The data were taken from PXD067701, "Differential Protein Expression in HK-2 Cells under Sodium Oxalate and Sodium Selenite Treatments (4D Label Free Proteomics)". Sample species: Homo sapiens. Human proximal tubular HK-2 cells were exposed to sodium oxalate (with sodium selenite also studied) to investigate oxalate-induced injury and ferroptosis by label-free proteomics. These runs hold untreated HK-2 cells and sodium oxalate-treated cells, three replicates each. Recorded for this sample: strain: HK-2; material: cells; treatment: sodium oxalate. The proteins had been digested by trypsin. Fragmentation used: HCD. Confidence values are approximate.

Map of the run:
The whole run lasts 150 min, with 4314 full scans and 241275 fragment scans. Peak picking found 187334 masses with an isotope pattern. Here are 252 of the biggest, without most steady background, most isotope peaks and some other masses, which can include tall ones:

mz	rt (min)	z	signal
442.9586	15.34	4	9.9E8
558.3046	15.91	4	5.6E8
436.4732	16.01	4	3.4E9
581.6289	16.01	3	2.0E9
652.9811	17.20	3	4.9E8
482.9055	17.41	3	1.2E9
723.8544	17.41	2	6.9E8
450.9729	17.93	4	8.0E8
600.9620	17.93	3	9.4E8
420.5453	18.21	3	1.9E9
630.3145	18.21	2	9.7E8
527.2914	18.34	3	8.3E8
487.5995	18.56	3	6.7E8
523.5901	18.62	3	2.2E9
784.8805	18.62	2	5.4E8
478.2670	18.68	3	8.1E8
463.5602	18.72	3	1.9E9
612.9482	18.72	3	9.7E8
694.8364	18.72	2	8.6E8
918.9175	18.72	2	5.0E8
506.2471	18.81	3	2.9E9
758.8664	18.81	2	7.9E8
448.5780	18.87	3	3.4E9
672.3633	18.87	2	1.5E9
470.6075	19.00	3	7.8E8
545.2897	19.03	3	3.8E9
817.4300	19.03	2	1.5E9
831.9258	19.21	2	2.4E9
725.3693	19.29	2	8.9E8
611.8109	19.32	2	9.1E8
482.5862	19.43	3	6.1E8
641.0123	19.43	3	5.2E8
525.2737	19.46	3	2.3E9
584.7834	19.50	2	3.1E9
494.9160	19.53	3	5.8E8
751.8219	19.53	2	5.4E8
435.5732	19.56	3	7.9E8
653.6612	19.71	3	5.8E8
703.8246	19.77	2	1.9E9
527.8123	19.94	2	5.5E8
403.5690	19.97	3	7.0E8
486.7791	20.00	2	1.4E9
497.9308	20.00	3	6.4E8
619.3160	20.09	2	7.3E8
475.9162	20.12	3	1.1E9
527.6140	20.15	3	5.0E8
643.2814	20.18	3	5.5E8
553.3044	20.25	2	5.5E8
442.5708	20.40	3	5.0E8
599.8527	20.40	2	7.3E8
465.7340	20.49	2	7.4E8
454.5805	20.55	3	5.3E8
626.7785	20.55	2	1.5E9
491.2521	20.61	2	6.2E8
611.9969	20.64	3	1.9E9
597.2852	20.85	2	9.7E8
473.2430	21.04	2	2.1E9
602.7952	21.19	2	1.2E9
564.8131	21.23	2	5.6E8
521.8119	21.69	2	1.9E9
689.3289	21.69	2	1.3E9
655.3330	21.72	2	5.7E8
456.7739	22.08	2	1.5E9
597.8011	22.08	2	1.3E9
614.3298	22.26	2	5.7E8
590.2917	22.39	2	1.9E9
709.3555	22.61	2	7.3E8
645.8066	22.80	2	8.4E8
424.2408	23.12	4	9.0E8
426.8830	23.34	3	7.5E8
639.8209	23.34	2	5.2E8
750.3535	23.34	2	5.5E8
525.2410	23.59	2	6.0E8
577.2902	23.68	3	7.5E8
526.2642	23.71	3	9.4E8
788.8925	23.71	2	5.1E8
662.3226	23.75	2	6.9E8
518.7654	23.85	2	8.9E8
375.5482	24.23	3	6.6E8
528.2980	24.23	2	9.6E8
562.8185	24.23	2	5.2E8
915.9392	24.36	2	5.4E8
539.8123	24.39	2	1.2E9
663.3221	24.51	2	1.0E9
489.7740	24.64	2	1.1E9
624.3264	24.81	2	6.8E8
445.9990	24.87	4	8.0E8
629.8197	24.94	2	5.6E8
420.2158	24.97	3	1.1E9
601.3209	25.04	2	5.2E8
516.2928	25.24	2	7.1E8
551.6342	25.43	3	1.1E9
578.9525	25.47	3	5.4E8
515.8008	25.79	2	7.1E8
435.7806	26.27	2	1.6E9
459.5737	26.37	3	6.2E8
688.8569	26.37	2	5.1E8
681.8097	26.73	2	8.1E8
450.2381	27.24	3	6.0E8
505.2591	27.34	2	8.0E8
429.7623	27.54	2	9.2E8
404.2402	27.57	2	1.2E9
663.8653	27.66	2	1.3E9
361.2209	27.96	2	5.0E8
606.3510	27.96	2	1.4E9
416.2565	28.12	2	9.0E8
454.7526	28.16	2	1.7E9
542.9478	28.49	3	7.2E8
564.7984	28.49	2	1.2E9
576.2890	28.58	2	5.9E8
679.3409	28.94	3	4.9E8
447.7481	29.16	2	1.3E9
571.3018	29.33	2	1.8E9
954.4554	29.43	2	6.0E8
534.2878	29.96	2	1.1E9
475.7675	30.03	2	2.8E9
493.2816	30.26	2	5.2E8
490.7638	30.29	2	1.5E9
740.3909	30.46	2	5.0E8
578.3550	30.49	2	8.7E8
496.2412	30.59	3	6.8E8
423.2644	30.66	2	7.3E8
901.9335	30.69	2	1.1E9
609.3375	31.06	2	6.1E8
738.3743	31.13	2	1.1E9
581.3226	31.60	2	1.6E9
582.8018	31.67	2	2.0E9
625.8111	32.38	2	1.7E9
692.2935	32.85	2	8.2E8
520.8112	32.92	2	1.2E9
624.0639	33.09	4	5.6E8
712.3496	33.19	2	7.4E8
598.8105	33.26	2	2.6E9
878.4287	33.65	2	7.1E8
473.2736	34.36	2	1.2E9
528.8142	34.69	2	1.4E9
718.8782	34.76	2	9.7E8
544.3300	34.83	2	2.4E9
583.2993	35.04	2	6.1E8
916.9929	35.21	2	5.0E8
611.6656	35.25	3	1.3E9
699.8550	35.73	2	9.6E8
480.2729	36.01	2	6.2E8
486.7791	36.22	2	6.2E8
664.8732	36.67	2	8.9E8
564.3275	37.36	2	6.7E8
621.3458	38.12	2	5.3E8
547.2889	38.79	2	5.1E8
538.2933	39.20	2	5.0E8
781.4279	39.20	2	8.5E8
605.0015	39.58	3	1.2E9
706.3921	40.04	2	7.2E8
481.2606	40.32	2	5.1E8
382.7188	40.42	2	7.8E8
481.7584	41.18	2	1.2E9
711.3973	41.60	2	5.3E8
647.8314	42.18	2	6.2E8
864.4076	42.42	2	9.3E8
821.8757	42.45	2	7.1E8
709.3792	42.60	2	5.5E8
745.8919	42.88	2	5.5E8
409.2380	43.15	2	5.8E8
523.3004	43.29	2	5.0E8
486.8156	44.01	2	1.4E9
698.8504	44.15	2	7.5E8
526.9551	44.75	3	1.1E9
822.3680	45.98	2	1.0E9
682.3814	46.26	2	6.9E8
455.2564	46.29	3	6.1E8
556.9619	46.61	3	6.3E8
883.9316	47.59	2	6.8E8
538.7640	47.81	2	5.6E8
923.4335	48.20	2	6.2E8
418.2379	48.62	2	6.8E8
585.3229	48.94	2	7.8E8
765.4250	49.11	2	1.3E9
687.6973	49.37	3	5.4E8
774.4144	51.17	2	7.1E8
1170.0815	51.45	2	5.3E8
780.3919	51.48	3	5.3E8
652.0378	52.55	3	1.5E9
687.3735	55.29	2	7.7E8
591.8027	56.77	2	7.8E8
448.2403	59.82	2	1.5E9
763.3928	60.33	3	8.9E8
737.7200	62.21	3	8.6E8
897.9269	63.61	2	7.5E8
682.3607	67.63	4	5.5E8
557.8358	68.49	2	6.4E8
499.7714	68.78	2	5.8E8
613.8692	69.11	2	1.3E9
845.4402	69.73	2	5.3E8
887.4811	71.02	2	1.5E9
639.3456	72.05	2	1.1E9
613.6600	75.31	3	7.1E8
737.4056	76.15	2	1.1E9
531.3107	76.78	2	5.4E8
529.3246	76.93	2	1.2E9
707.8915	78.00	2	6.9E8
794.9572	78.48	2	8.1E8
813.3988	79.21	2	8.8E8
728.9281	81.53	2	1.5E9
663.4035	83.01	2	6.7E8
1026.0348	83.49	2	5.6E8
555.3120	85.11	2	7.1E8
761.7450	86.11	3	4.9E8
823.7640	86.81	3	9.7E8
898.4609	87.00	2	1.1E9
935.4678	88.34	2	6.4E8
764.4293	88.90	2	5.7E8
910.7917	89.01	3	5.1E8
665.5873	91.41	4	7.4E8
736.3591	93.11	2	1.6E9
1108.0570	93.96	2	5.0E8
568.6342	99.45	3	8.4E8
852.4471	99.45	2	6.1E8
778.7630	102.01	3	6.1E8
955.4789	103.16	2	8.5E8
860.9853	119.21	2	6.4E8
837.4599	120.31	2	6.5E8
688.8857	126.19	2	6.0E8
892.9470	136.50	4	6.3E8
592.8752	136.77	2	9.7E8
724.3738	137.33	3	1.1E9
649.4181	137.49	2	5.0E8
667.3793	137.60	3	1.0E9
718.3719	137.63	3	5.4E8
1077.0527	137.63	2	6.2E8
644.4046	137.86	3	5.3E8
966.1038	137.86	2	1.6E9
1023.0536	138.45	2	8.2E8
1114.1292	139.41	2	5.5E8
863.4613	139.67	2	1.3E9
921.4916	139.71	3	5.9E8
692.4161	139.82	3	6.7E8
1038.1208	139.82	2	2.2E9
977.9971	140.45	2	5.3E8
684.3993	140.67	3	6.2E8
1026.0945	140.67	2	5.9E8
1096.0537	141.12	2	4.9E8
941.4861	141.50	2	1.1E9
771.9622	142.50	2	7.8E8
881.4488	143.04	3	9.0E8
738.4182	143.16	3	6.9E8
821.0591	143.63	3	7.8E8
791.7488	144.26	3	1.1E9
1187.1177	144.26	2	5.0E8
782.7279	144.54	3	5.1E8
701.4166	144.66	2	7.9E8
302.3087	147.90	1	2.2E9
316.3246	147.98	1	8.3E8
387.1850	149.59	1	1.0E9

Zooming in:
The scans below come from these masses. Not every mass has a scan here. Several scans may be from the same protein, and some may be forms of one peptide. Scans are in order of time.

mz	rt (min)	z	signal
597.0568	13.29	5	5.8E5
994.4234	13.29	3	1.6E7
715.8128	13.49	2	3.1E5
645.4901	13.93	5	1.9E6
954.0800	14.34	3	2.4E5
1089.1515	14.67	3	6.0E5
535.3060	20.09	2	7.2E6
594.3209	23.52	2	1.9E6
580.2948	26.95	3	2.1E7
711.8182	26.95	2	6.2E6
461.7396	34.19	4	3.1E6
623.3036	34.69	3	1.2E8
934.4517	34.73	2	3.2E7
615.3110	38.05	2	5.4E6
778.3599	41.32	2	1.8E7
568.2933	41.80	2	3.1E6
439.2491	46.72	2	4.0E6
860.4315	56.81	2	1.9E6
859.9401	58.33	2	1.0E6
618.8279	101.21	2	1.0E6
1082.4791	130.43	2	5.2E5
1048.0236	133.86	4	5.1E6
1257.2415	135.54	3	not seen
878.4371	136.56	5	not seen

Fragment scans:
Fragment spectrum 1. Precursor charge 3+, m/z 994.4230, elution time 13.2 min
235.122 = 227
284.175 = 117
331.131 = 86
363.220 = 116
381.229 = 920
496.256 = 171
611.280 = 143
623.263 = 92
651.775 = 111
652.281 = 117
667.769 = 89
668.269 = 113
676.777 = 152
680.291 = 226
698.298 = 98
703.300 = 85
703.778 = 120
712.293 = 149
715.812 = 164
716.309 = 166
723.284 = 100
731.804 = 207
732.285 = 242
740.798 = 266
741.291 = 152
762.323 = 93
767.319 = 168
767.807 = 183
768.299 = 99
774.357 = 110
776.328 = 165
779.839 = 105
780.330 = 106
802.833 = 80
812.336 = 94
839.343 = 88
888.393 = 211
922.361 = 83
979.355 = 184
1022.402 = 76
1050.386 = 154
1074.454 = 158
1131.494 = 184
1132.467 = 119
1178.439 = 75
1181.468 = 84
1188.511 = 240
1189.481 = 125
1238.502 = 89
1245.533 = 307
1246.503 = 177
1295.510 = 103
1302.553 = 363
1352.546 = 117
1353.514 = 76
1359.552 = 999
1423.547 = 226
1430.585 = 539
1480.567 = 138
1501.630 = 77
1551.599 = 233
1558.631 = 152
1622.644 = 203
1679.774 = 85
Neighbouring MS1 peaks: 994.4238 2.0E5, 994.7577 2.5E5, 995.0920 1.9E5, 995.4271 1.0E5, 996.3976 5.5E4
Peak annotations: y2 (284.175), y3 (381.229), y4 (496.256), y5 (611.280), y6 (774.357), y7 (888.393), y9 (1074.454), y10 (1131.494), y11 (1188.511), y12 (1245.533), y12++ (623.263), y13 (1302.553), y13++ (651.775), y14 (1359.552), y14++ (680.291), y15 (1430.585), y15++ (715.812), y16 (1501.630), y17 (1558.631), y17++ (779.839), b3 (331.131), b8 (839.343), b14 (1181.468), b15 (1238.502), b16 (1295.510), b17 (1352.546), b17++ (676.777), b18 (1423.547), b18++ (712.293), b19 (1480.567), b19++ (740.798), b20 (1551.599), b20++ (776.328), b21 (1622.644), y3-H2O (363.220), b12-NH3 (1050.386), b17-H2O++ (667.769), b17-NH3++ (668.269), b18-NH3++ (703.778), b19-H2O++ (731.804), b19-NH3++ (732.285), b20-H2O++ (767.319), b20-NH3++ (767.807), b21-H2O++ (802.833), int PH (235.122), y13++ 13C (652.281), y15++ 13C (716.309)
Hits:
1) TDNAGDQHGGGGGGGGGAGAAGGGGGGENYDDPHK, 0.99

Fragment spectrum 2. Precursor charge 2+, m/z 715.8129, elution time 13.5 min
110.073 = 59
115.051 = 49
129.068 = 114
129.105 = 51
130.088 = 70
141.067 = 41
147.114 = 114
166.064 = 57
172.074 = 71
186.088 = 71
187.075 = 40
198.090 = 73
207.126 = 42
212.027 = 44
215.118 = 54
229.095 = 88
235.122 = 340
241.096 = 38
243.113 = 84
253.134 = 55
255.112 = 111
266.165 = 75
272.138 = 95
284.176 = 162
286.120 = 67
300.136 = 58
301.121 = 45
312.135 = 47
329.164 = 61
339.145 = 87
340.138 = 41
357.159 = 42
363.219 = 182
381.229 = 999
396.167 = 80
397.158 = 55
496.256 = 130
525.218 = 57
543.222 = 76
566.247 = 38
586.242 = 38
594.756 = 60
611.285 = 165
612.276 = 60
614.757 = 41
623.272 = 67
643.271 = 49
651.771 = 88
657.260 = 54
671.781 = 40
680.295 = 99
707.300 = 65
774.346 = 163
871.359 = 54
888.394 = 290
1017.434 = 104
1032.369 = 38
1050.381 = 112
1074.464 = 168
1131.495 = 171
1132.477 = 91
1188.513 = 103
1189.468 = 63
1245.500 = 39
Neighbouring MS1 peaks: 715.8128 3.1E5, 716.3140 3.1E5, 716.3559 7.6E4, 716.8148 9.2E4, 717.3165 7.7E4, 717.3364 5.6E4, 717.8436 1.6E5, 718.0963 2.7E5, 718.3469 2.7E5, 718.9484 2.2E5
Compared with scan 1, this peptide measures about 1550.64 Da lighter. Shared peaks include that scan's y6, y7, y9, y10, y11, y12++, y13++ and y14++.
Peak annotations: y1 (147.114), y2 (284.176), y3 (381.229), y4 (496.256), y5 (611.285), y6 (774.346), y7 (888.394), y8 (1017.434), y9 (1074.464), y10 (1131.495), y10++ (566.247), y11 (1188.513), y11++ (594.756), y12 (1245.500), y12++ (623.272), y13++ (651.771), y14++ (680.295), b2 (129.068), b3 (186.088), b4 (243.113), b5 (300.136), b6 (357.159), b8 (543.222), b9 (657.260), b12 (1050.381), y1-H2O (129.105), y1-NH3 (130.088), y2-H2O (266.165), y3-H2O (363.219), y7-NH3 (871.359), y11-NH3++ (586.242), y12-NH3++ (614.757), y13-NH3++ (643.271), y14-NH3++ (671.781), b6-H2O (339.145), b7-H2O (396.167), b8-H2O (525.218), b12-H2O (1032.369), a4 (215.118), a5 (272.138), precursor-NH3++ (707.300), int GG (115.051), int GGG (172.074), int GE (187.075), int PH-CO (207.126), int GGGG (229.095), int PH (235.122), imm H (110.073)
Hits:
1) AGGGGGGENYDDPHK, 0.99

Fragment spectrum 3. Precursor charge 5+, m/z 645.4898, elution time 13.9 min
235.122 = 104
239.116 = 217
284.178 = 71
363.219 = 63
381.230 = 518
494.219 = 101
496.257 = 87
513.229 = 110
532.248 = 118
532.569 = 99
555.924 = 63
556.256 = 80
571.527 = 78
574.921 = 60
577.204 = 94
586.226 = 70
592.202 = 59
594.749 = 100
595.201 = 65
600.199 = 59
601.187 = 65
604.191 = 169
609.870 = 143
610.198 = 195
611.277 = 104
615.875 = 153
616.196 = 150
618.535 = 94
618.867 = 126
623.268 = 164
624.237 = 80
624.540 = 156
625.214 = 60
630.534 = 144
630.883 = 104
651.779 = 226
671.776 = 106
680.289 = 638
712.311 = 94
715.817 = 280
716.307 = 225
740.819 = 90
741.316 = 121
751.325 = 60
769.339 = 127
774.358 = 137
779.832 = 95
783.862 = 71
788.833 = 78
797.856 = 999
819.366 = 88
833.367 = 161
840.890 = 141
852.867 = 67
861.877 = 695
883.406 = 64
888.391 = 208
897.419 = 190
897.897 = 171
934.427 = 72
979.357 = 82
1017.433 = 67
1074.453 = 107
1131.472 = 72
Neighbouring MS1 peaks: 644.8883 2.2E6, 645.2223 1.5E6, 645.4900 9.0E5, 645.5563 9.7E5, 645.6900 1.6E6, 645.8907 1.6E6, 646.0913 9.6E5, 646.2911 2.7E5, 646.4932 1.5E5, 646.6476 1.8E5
Compared with scan 1, the neutral mass is about 242.17 Da heavier. Shared peaks include that scan's y5, y7, y9, y10, y12++, y13++, y14++ and y17++. Moved by the same mass, divided by the ion's charge: that scan's b17++ to 797.856 (b19++ here), b18++ to 833.367 (b20++ here), b19++ to 861.877 (b21++ here).
Peak annotations: y3 (381.230), y4 (496.257), y5 (611.277), y7 (888.391), y8 (1017.433), y9 (1074.453), y10 (1131.472), y11++ (594.749), y12++ (623.268), y13++ (651.779), y14++ (680.289), y16++ (751.325), y17++ (779.832), b16++ (712.311), b17++ (740.819), b17+++ (494.219), b18++ (769.339), b18+++ (513.229), b19++ (797.856), b20++ (833.367), b21++ (861.877), b21+++ (574.921), y11-NH3++ (586.226), y14-NH3++ (671.776), b5-NH3 (556.256), b10-H2O++ (532.248), b19-H2O++ (788.833), b21-H2O++ (852.867), int PH (235.122), b17++ 13C (741.316)
Hits:
1) LKTDN[+0.9840]AGDQHGGGGGGGGGAGAAGGGGGGENYDDPHK, 0.60
2) LKTDNAGDQ[+0.9840]HGGGGGGGGGAGAAGGGGGGENYDDPHK, 0.10

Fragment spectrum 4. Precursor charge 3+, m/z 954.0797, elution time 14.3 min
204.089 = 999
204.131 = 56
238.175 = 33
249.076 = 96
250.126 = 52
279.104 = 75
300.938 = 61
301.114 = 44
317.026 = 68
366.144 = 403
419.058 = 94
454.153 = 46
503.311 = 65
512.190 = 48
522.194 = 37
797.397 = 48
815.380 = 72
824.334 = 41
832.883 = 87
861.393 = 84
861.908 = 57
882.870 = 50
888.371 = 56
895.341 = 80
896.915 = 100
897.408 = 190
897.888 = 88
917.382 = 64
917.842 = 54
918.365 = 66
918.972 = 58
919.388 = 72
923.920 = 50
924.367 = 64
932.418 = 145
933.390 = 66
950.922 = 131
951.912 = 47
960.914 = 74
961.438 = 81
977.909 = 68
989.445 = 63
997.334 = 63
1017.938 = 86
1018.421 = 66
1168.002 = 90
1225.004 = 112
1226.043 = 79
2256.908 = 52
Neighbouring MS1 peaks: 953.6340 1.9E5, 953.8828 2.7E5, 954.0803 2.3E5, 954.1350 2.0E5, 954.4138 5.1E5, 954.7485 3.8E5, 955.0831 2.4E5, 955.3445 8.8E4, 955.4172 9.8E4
Peak annotations: y2 (249.076), y11 (997.334), b8 (815.380), b20++ (832.883), b21++ (861.393), b22++ (896.915), b23++ (932.418), b24++ (960.914), b25++ (989.445), b26++ (1017.938), b30++ (1168.002), b31++ (1225.004), b22-NH3++ (888.371), b23-NH3++ (923.920), b24-H2O++ (951.912), int DNA (301.114)
Hits:
1) LKTDNAGDQHGGGGGGGGGAGAAGGGGGGENYDD, 0.90

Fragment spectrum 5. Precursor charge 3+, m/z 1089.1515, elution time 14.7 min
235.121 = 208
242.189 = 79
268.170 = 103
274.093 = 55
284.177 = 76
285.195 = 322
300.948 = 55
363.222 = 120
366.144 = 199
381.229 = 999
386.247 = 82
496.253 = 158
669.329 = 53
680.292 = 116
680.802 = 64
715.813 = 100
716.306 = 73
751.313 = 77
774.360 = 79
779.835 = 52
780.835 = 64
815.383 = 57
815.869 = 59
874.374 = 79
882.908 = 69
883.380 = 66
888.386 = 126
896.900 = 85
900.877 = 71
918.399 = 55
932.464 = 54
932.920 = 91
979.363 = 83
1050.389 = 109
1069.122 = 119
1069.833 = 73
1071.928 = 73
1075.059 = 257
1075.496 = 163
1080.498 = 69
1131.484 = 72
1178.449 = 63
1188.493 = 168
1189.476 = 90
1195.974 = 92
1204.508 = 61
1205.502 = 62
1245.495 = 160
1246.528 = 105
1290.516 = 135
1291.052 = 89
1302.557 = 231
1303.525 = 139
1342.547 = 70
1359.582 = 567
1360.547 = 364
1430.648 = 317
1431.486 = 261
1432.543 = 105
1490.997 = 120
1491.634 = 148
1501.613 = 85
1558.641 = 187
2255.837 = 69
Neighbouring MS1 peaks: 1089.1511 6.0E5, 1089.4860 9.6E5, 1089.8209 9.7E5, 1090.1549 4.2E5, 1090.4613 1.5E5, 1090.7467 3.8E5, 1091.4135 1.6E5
Against scan 1, this peptide measures about 284.19 Da heavier. The peaks in common include scan 1's y10, y11, y13, y14++, y15++, y16, y17 and y17++.
Peak annotations: y2 (284.177), y3 (381.229), y4 (496.253), y7 (888.386), y10 (1131.484), y11 (1188.493), y12 (1245.495), y13 (1302.557), y14 (1359.582), y14++ (680.292), y15++ (715.813), y16 (1501.613), y16++ (751.313), y17 (1558.641), y17++ (779.835), y21++ (900.877), y27++ (1071.928), y29++ (1204.508), y31++ (1290.516), b2 (285.195), b3 (386.247), b22++ (918.399), b31++ (1246.528), b35++ (1491.634), y14-NH3 (1342.547), y29-NH3++ (1195.974), b2-NH3 (268.170), b6-NH3 (669.329), b21-NH3++ (874.374), int PH (235.121)
Hits:
1) LK[+43.0058]TDNAGDQHGGGGGGGGGAGAAGGGGGGENYDDPHK, 0.90

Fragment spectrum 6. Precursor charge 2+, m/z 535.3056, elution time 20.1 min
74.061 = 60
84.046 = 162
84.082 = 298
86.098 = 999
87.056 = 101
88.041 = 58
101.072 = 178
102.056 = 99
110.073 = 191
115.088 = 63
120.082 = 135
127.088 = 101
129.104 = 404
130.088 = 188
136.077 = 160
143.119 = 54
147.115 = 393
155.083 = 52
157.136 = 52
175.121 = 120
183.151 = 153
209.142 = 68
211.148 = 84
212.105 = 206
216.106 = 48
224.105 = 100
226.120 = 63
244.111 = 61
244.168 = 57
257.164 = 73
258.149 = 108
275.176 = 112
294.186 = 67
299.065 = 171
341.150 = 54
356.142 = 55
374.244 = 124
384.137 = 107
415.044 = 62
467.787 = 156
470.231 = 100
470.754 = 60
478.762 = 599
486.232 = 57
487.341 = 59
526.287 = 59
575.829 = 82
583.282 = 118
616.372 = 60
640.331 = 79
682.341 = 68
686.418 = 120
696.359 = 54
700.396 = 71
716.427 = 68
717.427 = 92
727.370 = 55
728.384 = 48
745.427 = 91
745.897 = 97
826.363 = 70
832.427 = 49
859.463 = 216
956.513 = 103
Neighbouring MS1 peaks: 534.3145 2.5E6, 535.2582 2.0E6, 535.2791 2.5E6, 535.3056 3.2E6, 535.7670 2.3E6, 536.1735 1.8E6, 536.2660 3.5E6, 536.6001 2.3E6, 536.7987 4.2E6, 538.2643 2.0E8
Peak annotations: y1 (147.115), y2 (275.176), y3 (374.244), y4++ (244.168), y5 (616.372), y6 (745.427), y7 (859.463), y8 (956.513), y8++ (478.762), b2 (211.148), b5 (583.282), b6 (696.359), y1-H2O (129.104), y1-NH3 (130.088), y2-H2O (257.164), y2-NH3 (258.149), y6-NH3 (728.384), a2 (183.151), precursor-H2O++ (526.287), int PN (212.105), int PNE (341.150), imm E-H2O (84.046), imm K-NH3 (84.082), imm L/I (86.098), imm N (87.056), imm Q (101.072), imm E (102.056)
Hits:
1) LPNEEIVQK, 0.99

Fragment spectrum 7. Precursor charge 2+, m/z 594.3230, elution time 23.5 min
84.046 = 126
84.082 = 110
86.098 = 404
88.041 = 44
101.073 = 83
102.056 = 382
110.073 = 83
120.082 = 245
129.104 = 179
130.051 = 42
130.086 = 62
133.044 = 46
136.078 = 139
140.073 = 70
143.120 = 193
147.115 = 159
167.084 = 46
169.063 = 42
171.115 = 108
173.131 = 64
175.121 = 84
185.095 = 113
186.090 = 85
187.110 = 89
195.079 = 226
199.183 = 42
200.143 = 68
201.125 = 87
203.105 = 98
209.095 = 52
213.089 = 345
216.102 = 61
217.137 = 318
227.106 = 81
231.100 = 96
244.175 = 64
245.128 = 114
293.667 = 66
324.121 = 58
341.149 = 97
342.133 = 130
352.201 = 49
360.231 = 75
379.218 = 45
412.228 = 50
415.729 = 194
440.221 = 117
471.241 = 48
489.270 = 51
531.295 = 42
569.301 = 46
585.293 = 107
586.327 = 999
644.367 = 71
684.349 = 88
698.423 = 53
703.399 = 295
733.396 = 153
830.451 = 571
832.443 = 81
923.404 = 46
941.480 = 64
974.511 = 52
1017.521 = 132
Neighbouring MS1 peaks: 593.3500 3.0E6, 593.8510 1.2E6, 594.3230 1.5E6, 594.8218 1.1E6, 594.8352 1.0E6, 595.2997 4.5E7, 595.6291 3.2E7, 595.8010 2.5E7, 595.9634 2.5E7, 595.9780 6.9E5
Peak annotations: y1 (175.121), y3 (379.218), y6 (703.399), y6++ (352.201), y7 (832.443), y9 (1017.521), b2 (171.115), a2 (143.120), a3 (200.143), imm E-H2O (84.046), imm Q (101.073), imm E (102.056), imm F (120.082)
Hits:
1) AVGQEPQVFGR, 0.55

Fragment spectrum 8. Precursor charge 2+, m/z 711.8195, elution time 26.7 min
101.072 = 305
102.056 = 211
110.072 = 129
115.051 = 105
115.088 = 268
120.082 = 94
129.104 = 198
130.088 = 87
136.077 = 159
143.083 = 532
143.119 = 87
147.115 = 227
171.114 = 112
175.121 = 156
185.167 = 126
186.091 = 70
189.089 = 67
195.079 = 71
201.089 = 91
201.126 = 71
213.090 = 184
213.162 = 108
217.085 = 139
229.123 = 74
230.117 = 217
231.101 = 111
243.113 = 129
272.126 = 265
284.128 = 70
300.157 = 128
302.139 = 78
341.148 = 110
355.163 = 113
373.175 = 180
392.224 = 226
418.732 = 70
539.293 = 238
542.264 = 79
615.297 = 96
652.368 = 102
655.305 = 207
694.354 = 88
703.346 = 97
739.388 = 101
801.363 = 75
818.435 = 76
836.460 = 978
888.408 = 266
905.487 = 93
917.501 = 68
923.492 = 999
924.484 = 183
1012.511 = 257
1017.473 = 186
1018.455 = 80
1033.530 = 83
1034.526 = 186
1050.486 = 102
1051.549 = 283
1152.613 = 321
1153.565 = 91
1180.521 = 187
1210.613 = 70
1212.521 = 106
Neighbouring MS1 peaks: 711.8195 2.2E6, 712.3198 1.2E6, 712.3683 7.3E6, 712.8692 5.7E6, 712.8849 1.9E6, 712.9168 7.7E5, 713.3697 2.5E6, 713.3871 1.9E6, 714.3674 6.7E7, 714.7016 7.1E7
Peak annotations: y1 (175.121), y4 (615.297), y5 (801.363), y6 (888.408), y8 (1180.521), b2 (115.051), b3 (243.113), imm Q (101.072), imm E (102.056), imm Y (136.077)
Hits:
1) GGQYESWNYYR, 0.85

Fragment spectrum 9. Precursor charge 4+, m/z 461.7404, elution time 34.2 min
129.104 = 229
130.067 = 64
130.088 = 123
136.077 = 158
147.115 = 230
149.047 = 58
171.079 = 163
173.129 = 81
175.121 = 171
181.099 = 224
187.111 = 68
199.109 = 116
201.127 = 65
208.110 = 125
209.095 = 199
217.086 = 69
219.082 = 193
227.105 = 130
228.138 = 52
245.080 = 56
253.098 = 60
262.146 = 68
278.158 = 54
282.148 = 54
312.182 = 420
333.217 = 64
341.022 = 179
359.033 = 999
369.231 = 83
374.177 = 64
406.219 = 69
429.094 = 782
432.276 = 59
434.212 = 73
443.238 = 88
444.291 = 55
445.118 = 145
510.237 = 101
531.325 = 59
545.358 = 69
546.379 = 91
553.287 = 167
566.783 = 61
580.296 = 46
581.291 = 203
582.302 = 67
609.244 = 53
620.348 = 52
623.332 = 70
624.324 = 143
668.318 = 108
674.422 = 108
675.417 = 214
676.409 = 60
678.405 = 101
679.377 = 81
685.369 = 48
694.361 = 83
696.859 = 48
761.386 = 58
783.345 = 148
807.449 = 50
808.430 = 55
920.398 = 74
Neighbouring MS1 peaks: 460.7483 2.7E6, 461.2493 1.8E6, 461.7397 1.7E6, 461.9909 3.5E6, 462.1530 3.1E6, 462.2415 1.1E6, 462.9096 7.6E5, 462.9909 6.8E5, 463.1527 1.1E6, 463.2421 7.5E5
Peak annotations: y1 (175.121), y2 (312.182), y5 (581.291), y6 (668.318), y7 (783.345), y8 (920.398), y9++ (510.237), y10++ (566.783), y11++ (623.332), y12++ (696.859), y13++ (761.386), b2-H2O (208.110), b2-NH3 (209.095), b4-H2O (434.212), b6-H2O (694.361), b7-H2O (807.449), b7-NH3 (808.430), b10-NH3++ (580.296), int PEF (374.177)
Hits:
1) QPPEFLLVHDSGPDHR, 0.99

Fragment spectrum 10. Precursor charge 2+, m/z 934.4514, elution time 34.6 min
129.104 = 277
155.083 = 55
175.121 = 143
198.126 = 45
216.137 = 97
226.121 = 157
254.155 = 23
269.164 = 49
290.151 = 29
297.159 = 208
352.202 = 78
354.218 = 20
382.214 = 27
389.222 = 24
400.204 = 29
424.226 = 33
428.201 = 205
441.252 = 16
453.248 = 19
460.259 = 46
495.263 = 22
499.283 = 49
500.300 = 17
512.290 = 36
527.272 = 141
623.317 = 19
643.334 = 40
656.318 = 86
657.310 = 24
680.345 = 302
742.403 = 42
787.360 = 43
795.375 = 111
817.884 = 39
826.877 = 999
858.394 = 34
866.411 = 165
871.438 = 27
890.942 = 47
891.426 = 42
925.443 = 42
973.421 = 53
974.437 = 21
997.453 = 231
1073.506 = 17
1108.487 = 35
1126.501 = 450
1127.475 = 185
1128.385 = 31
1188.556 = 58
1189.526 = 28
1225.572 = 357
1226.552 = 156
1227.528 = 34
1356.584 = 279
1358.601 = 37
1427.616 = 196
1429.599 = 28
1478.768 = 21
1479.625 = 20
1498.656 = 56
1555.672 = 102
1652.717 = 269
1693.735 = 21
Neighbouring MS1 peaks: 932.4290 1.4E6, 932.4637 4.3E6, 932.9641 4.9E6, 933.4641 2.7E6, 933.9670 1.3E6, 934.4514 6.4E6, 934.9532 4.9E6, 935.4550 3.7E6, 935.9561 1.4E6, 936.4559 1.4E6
Peak annotations: y1 (175.121), y2 (290.151), y3 (389.222), y4 (460.259), y5 (623.317), y6 (680.345), y7 (795.375), y8 (866.411), y9 (997.453), y10 (1126.501), y11 (1225.572), y12 (1356.584), y13 (1427.616), y14 (1498.656), y15 (1555.672), y16++ (826.877), y17++ (890.942), b2 (216.137), b5 (441.252), b6 (512.290), b7 (643.334), b8 (742.403), b9 (871.438), b11 (1073.506), b12 (1188.556), y10-H2O (1108.487), y16-H2O++ (817.884), b2-H2O (198.126), b4-H2O (352.202), b5-NH3 (424.226), b6-NH3 (495.263), precursor-H2O++ (925.443), int PG (155.083), int PGA (226.121), int PGAA (297.159), int KPGA (354.218), int PGAAM (428.201), int PGAAMV (527.272)
Hits:
1) SKPGAAMVEMADGYAVDR, 0.99

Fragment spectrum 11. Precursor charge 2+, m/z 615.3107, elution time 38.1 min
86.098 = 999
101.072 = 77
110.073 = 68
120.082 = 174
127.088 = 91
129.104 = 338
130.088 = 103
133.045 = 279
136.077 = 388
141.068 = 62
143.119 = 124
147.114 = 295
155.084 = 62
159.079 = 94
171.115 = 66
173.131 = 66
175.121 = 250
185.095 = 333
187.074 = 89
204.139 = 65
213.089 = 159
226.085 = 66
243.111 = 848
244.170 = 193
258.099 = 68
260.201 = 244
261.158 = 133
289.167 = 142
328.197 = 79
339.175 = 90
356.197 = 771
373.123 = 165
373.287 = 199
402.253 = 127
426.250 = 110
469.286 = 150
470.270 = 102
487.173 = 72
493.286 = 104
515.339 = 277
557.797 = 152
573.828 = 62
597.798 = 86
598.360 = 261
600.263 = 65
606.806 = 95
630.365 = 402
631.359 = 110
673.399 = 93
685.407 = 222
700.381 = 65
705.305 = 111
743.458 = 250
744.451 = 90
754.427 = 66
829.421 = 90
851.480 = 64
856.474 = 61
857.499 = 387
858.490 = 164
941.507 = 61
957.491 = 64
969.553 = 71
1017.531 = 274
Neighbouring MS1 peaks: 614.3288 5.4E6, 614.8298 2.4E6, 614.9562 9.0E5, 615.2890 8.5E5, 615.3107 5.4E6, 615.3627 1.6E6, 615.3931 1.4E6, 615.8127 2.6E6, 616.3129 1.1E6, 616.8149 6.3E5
Peak annotations: y1 (175.121), y2 (289.167), y3 (402.253), y4 (515.339), y5 (630.365), y6 (743.458), y7 (857.499), y8 (1017.531), y9++ (557.797), b2 (213.089), b3 (373.123), b4 (487.173), a2 (185.095), imm L/I (86.098), imm C(cam) (133.045)
Hits:
1) DPC[+57.0215]NLDLINR, 0.99

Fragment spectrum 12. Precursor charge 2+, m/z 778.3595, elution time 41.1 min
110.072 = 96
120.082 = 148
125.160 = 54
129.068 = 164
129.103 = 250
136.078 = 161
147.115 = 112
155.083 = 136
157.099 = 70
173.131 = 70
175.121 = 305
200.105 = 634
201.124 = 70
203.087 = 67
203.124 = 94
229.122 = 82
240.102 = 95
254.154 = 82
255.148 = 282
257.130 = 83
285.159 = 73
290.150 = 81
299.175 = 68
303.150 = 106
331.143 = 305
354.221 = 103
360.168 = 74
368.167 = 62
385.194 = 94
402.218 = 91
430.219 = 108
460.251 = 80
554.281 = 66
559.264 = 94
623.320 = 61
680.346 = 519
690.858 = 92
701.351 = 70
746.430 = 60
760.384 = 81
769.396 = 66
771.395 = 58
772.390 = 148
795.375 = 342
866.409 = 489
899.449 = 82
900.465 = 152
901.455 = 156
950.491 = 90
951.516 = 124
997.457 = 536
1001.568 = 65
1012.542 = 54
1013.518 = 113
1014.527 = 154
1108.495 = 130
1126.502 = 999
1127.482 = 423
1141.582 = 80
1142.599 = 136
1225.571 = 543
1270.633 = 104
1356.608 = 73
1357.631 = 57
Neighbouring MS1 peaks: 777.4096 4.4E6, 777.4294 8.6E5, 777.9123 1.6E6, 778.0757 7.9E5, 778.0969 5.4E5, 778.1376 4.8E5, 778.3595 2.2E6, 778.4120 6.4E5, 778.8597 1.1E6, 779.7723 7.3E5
Compared with scan 10, this peptide measures about 312.18 Da lighter. The peaks in common include that scan's y5, y6, y7, y8, y9, y10, y11 and y12. Shifted by that mass: that scan's b5 to 129.068 (b2 here), b6 to 200.105 (b3 here), b7 to 331.143 (b4 here), b8 to 430.219 (b5 here), b9 to 559.264 (b6 here).
Peak annotations: y1 (175.121), y2 (290.150), y4 (460.251), y5 (623.320), y6 (680.346), y7 (795.375), y8 (866.409), y9 (997.457), y10 (1126.502), y11 (1225.571), y12 (1356.608), b2 (129.068), b3 (200.105), b4 (331.143), b5 (430.219), b6 (559.264), y10-H2O (1108.495), a4 (303.150), int VE-CO (201.124), int AM (203.087), int VE (229.122), imm Y (136.078)
Hits:
1) GAAMVEMADGYAVDR, 0.99

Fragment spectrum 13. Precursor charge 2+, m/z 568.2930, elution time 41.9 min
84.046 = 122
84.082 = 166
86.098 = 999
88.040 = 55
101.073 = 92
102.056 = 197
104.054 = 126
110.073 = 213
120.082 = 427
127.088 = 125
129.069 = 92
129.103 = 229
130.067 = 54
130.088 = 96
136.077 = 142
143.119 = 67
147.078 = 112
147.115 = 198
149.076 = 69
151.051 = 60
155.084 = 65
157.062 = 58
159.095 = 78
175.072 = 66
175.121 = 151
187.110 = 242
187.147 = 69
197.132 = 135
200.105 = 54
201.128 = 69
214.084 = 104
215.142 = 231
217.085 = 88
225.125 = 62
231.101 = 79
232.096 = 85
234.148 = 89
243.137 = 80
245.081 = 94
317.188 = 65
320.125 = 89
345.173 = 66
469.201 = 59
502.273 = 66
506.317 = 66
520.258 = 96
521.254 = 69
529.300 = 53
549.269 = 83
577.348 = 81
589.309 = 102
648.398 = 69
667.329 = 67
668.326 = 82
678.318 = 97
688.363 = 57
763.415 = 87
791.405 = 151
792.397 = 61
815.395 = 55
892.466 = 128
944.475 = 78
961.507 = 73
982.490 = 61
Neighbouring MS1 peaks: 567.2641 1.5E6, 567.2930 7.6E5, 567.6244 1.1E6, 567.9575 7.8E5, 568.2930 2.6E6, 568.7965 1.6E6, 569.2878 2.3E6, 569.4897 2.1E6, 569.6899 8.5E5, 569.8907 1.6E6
Peak annotations: y1 (147.115), y2 (234.148), y4 (549.269), y5 (678.318), y6 (791.405), y8 (961.507), b2 (175.072), b3 (232.096), y1-H2O (129.103), y1-NH3 (130.088), y8-NH3 (944.475), b2-H2O (157.062), b3-H2O (214.084), a2 (147.078), imm E-H2O (84.046), imm K-NH3 (84.082), imm L/I (86.098), imm E (102.056), imm W (159.095)
Hits:
1) SSGLLEWESK, 0.99

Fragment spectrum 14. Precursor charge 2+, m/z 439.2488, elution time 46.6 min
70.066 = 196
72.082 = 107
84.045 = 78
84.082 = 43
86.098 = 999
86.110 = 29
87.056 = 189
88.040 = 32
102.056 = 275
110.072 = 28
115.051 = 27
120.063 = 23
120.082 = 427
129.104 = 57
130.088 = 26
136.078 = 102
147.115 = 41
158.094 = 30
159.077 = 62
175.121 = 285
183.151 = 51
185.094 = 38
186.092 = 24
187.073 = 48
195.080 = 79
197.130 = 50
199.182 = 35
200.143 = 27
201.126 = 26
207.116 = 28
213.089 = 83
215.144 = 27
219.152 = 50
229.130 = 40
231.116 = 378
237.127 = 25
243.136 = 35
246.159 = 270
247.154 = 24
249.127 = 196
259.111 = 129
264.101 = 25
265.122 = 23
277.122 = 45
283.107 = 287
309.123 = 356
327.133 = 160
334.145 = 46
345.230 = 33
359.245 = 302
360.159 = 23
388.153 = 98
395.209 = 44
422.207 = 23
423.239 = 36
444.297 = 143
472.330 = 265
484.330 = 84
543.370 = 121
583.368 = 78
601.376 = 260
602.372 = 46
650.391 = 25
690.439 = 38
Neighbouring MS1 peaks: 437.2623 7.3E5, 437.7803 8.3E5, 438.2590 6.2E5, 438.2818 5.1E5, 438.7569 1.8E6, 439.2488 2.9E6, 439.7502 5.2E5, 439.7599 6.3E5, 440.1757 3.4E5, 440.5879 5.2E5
Peak annotations: y1 (175.121), y2 (246.159), y3 (359.245), y4 (472.330), y5 (601.376), b2 (277.122), y1-NH3 (158.094), y2-NH3 (229.130), y5-H2O (583.368), b2-H2O (259.111), b3-H2O (388.153), a1 (102.056), a2 (249.127), int EL-CO (215.144), int EL (243.136), imm E-H2O (84.045), imm L/I (86.098), imm F (120.082)
Hits:
1) EFELLAR, 0.99

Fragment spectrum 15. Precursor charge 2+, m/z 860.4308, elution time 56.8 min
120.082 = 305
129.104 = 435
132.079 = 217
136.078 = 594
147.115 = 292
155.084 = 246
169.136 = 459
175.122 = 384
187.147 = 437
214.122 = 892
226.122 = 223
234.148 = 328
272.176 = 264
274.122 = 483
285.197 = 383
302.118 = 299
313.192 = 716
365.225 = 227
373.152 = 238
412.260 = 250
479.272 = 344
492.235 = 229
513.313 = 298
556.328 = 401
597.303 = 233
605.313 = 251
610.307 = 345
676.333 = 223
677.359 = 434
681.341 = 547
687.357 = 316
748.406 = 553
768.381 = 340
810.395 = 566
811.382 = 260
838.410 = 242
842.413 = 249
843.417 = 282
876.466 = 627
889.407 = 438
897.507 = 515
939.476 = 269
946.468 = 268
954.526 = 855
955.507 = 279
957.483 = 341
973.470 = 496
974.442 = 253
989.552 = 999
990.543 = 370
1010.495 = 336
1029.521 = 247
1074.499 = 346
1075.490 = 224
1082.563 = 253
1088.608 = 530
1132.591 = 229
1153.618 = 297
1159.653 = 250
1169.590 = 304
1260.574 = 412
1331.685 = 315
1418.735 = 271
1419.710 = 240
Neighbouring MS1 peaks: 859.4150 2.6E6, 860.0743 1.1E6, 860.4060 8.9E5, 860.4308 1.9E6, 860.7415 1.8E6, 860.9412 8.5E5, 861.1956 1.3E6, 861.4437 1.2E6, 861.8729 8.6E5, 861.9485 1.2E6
Peak annotations: y1 (175.122), y6 (677.359), y7 (748.406), y8 (876.466), y9 (989.552), y10 (1088.608), y11 (1159.653), y13 (1331.685), y14 (1418.735), b2 (302.118), a2 (274.122), int LQA (313.192), int AVLQ (412.260)
Hits:
1) DWSN[+0.9840]GAVLQASSQLSR, 0.95

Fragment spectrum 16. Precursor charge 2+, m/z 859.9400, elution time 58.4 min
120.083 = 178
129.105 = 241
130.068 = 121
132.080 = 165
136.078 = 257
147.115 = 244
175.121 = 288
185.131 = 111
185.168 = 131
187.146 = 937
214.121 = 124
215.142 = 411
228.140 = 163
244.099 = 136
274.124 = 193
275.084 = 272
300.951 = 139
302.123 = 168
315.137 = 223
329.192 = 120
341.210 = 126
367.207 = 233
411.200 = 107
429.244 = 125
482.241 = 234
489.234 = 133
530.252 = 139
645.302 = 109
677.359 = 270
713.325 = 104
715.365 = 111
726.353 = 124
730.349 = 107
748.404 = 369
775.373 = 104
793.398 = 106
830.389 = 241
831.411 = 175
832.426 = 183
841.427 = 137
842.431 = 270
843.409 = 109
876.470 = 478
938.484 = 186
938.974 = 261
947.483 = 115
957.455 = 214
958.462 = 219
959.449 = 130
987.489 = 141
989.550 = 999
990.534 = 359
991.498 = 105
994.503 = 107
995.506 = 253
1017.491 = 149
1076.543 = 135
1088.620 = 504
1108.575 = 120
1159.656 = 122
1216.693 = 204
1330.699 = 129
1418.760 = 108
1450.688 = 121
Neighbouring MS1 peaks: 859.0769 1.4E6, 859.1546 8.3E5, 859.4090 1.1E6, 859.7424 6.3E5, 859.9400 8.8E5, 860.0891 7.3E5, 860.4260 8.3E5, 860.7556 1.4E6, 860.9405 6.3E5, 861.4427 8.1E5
Against scan 15, this peptide measures about 0.98 Da lighter. Shared peaks include scan 15's y1, y6, y7, y8, y9, y10 and y11.
Peak annotations: y1 (175.121), y6 (677.359), y7 (748.404), y8 (876.470), y9 (989.550), y10 (1088.620), y11 (1159.656), b8 (843.409), a2 (274.124)
Hits:
1) DWSNGAVLQASSQLSR, 0.99

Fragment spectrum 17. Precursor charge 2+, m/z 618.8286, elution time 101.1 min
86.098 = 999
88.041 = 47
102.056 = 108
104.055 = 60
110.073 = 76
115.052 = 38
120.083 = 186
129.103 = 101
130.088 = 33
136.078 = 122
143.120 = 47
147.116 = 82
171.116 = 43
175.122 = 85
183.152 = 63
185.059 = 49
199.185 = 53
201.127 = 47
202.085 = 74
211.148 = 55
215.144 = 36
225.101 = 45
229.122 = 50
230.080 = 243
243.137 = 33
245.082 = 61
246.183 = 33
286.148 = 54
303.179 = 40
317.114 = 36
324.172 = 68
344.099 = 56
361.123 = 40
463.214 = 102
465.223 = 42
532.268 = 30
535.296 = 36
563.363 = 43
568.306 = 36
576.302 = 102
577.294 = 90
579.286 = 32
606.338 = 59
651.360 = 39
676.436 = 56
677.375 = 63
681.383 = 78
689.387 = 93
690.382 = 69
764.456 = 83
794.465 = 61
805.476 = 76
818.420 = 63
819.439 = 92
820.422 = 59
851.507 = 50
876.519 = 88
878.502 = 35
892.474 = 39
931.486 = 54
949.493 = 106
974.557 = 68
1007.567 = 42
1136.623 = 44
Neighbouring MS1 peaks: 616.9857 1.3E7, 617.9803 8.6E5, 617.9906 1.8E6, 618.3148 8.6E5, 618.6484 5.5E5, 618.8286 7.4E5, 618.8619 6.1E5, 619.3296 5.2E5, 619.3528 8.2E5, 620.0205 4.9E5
Peak annotations: y1 (147.116), y2 (246.183), y5 (563.363), y6 (676.436), y7 (805.476), y8 (876.519), y9 (1007.567), b2 (230.080), b3 (361.123), y1-H2O (129.103), y1-NH3 (130.088), b3-NH3 (344.099), a1 (88.041), a2 (202.085), imm L/I (86.098), imm E (102.056), imm M (104.055), imm F (120.083)
Hits:
1) DNMAELFAVVK, 0.99

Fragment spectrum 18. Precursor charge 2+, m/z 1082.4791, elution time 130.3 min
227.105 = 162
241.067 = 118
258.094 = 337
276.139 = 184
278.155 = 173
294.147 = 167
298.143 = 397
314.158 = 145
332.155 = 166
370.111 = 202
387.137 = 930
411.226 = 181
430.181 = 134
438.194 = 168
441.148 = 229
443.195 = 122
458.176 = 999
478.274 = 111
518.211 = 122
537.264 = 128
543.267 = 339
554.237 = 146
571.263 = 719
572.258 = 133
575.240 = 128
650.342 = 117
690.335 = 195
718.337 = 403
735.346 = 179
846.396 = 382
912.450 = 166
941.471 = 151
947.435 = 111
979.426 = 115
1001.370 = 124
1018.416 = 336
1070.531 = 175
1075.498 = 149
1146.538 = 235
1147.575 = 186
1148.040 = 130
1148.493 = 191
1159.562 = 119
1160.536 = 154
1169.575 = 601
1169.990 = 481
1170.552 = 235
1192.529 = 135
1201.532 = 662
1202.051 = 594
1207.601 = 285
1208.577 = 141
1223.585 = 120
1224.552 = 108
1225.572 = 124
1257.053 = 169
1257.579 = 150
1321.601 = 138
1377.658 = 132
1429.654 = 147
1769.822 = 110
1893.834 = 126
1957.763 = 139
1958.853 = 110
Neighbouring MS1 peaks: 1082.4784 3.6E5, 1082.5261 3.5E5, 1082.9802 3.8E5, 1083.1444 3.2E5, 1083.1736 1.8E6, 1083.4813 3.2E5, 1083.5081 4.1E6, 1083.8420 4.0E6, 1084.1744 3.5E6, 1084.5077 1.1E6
Peak annotations: y4 (518.211), y5 (575.240), b3 (438.194), b4 (537.264), b5 (650.342), b7 (912.450), b8 (1075.498), b9 (1146.538), b11 (1429.654), y8-NH3 (1001.370), b10-H2O (1225.572)
Hits:
1) NHWVIDFYAPWC[+57.0215]GPC[+57.0215]QN, 0.85

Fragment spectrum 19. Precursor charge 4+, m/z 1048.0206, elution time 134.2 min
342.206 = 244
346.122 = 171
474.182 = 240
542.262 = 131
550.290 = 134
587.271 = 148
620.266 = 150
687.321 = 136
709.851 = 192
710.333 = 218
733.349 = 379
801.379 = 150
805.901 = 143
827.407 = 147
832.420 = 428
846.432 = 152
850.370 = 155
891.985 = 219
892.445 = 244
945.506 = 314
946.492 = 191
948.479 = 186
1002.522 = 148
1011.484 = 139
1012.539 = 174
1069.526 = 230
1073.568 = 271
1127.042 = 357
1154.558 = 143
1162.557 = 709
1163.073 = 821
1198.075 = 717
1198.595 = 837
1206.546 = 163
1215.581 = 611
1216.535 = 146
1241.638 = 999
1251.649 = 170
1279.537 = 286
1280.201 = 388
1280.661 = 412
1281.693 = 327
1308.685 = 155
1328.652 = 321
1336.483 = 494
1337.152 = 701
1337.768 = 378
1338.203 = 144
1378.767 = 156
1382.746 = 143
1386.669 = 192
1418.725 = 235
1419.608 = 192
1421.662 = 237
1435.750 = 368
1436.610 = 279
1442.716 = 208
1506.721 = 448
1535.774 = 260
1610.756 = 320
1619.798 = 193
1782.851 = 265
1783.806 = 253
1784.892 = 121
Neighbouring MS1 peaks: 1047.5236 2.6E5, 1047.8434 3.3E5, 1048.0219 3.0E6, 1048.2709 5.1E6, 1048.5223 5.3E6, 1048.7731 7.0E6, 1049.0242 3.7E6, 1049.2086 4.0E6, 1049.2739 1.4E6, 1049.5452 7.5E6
Peak annotations: y5 (550.290), y11 (1241.638), y14 (1506.721), y15 (1619.798), y16 (1782.851), y17++ (948.479), y19++ (1069.526), y20++ (1127.042), y21++ (1162.557), y22++ (1198.075), b3 (342.206), b6 (733.349), b7 (832.420), b8 (945.506), b9 (1002.522), b10 (1073.568), y13-NH3++ (709.851), b11-H2O (1215.581)
Hits:
1) LVEFEDVLGAC[+57.0215]NAVNYAADNQIYIAGHPAFVNYSTSQK, 0.90

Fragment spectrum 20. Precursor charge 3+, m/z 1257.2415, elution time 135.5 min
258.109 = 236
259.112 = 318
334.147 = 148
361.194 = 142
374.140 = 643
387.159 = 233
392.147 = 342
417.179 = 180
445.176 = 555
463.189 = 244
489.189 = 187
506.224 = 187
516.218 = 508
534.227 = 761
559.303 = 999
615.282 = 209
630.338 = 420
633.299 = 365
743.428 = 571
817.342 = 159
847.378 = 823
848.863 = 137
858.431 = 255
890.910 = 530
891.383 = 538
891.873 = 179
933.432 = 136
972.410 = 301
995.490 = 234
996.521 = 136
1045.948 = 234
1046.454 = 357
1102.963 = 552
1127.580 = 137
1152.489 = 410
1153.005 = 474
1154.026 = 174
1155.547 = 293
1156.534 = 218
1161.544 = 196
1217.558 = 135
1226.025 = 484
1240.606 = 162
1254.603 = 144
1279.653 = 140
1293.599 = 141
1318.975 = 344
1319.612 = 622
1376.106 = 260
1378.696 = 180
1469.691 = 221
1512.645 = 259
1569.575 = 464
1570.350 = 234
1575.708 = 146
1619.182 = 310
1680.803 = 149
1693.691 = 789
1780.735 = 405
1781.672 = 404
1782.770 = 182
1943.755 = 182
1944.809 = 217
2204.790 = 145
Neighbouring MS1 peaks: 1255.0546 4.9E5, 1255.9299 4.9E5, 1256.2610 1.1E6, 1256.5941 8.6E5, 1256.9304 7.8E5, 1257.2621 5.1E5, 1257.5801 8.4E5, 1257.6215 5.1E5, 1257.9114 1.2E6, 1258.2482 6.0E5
Peak annotations: y2 (361.194), y4 (559.303), y5 (630.338), y6 (743.428), y7 (858.431), y8 (995.490), y9 (1155.547), y14++ (847.378), y15 (1780.735), y16++ (972.410), y17++ (1045.948), y18++ (1102.963), y19++ (1152.489), y20++ (1226.025), b3 (392.147), b4 (463.189), b5 (534.227), b6 (633.299), b9 (891.383), b12 (1319.612), b2-H2O (259.112), b3-H2O (374.140), b4-H2O (445.176), b5-H2O (516.218), b6-H2O (615.282), b8-NH3 (817.342), a5 (506.224), int DAA (258.109), y17++ 13C (1046.454)
Hits:
1) EFDAAVNSGELWFVNFYSPGC[+57.0215]SHC[+57.0215]HDLAPTWR, 0.99

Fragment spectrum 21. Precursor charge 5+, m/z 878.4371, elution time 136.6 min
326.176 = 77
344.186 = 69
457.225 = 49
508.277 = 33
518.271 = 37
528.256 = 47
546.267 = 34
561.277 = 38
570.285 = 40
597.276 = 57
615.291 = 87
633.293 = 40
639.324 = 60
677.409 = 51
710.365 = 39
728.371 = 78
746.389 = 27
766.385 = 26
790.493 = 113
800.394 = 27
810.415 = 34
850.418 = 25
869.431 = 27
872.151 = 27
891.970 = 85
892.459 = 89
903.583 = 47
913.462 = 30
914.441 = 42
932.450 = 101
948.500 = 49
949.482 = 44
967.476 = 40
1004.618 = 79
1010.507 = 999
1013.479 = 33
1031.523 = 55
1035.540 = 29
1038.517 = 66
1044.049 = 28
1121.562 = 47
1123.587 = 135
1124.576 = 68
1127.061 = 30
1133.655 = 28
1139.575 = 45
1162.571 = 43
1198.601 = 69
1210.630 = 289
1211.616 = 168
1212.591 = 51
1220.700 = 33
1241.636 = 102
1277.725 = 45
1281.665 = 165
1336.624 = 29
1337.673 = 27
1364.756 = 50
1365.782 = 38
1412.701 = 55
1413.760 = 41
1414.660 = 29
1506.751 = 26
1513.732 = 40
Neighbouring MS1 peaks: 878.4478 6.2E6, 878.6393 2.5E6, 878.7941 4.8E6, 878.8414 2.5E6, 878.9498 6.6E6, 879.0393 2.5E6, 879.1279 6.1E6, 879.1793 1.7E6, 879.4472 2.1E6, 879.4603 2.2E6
Relative to scan 19, this peptide measures about 199.10 Da heavier. The peaks in common include scan 19's y11, y14, y17++, y20++ and y21++. Moved by the same mass: scan 19's b6 to 932.450 (b8 here), b7 to 1031.523 (b9 here).
Peak annotations: y11 (1241.636), y14 (1506.751), y15++ (810.415), y16++ (891.970), y17++ (948.500), y20++ (1127.061), y21++ (1162.571), y24++ (1336.624), b8 (932.450), b9 (1031.523), y9-H2O++ (528.256), y26-H2O++ (1412.701), b7-NH3 (800.394), b8-H2O (914.441), b9-H2O (1013.479), b13-H2O (1414.660)
Hits:
1) QALVEFEDVLGAC[+57.0215]NAVNYAADNQIYIAGHPAFVNYSTSQK, 0.60
Looks chimeric with: ELTMASLPFTFDVER, 2+, precursor 878.45. Ions: b3 (344.186), b5 (546.267), b7 (746.389), y6 (766.385), y8 (1010.507), y9 (1123.587), y10 (1210.630), y11 (1281.665)

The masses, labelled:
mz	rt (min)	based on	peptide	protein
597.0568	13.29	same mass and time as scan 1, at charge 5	TDNAGDQHGGGGGGGGGAGAAGGGGGGENYDDPHK	HNRNPL
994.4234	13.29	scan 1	TDNAGDQHGGGGGGGGGAGAAGGGGGGENYDDPHK	HNRNPL
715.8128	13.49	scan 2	AGGGGGGENYDDPHK	HNRNPL
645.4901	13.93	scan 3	LKTDN[+0.9840]AGDQHGGGGGGGGGAGAAGGGGGGENYDDPHK (uncertain)	HNRNPL, if the peptide is right
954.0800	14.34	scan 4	LKTDNAGDQHGGGGGGGGGAGAAGGGGGGENYDD	HNRNPL
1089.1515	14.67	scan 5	LK[+43.0058]TDNAGDQHGGGGGGGGGAGAAGGGGGGENYDDPHK	HNRNPL
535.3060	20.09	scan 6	LPNEEIVQK	SON
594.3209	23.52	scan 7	AVGQEPQVFGR (uncertain)	TAP1, if the peptide is right
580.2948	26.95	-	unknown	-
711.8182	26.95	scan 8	GGQYESWNYYR	DNAJC10
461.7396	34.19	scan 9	QPPEFLLVHDSGPDHR	SON
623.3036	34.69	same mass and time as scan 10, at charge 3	SKPGAAMVEMADGYAVDR	HNRNPL
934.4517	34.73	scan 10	SKPGAAMVEMADGYAVDR	HNRNPL
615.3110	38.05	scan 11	DPC[+57.0215]NLDLINR	SLC44A1
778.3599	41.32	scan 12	GAAMVEMADGYAVDR	HNRNPL
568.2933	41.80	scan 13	SSGLLEWESK	HNRNPL
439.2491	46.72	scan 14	EFELLAR	DNAJC10
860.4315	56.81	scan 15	DWSN[+0.9840]GAVLQASSQLSR	GATAD2A
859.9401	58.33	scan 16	DWSNGAVLQASSQLSR	GATAD2A
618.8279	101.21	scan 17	DNMAELFAVVK	VPS28
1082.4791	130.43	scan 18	NHWVIDFYAPWC[+57.0215]GPC[+57.0215]QN	DNAJC10
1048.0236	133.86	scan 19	LVEFEDVLGAC[+57.0215]NAVNYAADNQIYIAGHPAFVNYSTSQK	HNRNPL
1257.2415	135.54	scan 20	EFDAAVNSGELWFVNFYSPGC[+57.0215]SHC[+57.0215]HDLAPTWR	DNAJC10
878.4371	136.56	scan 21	QALVEFEDVLGAC[+57.0215]NAVNYAADNQIYIAGHPAFVNYSTSQK (uncertain)	HNRNPL, if the peptide is right

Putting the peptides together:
- Scans 1, 2, 4, 5, 10, 12, 13 and 19: 8 peptides of Heterogeneous nuclear ribonucleoprotein L (HNRNPL, P14866). These scans cover residues 61-97, 141-178, 417-434 and 543-552 of its 589 residues. Scans 3 and 21 may belong here too.
- Scans 6 and 9: 2 peptides of Protein SON (SON, P18583). These scans cover residues 56-64 and 2386-2401 of its 2426 residues.
- Scans 8, 14, 18 and 20: 4 peptides of DnaJ homolog subfamily C member 10 (DNAJC10, Q8IXB1). These scans cover residues 109-119, 138-169, 689-705 and 709-715 of its 793 residues.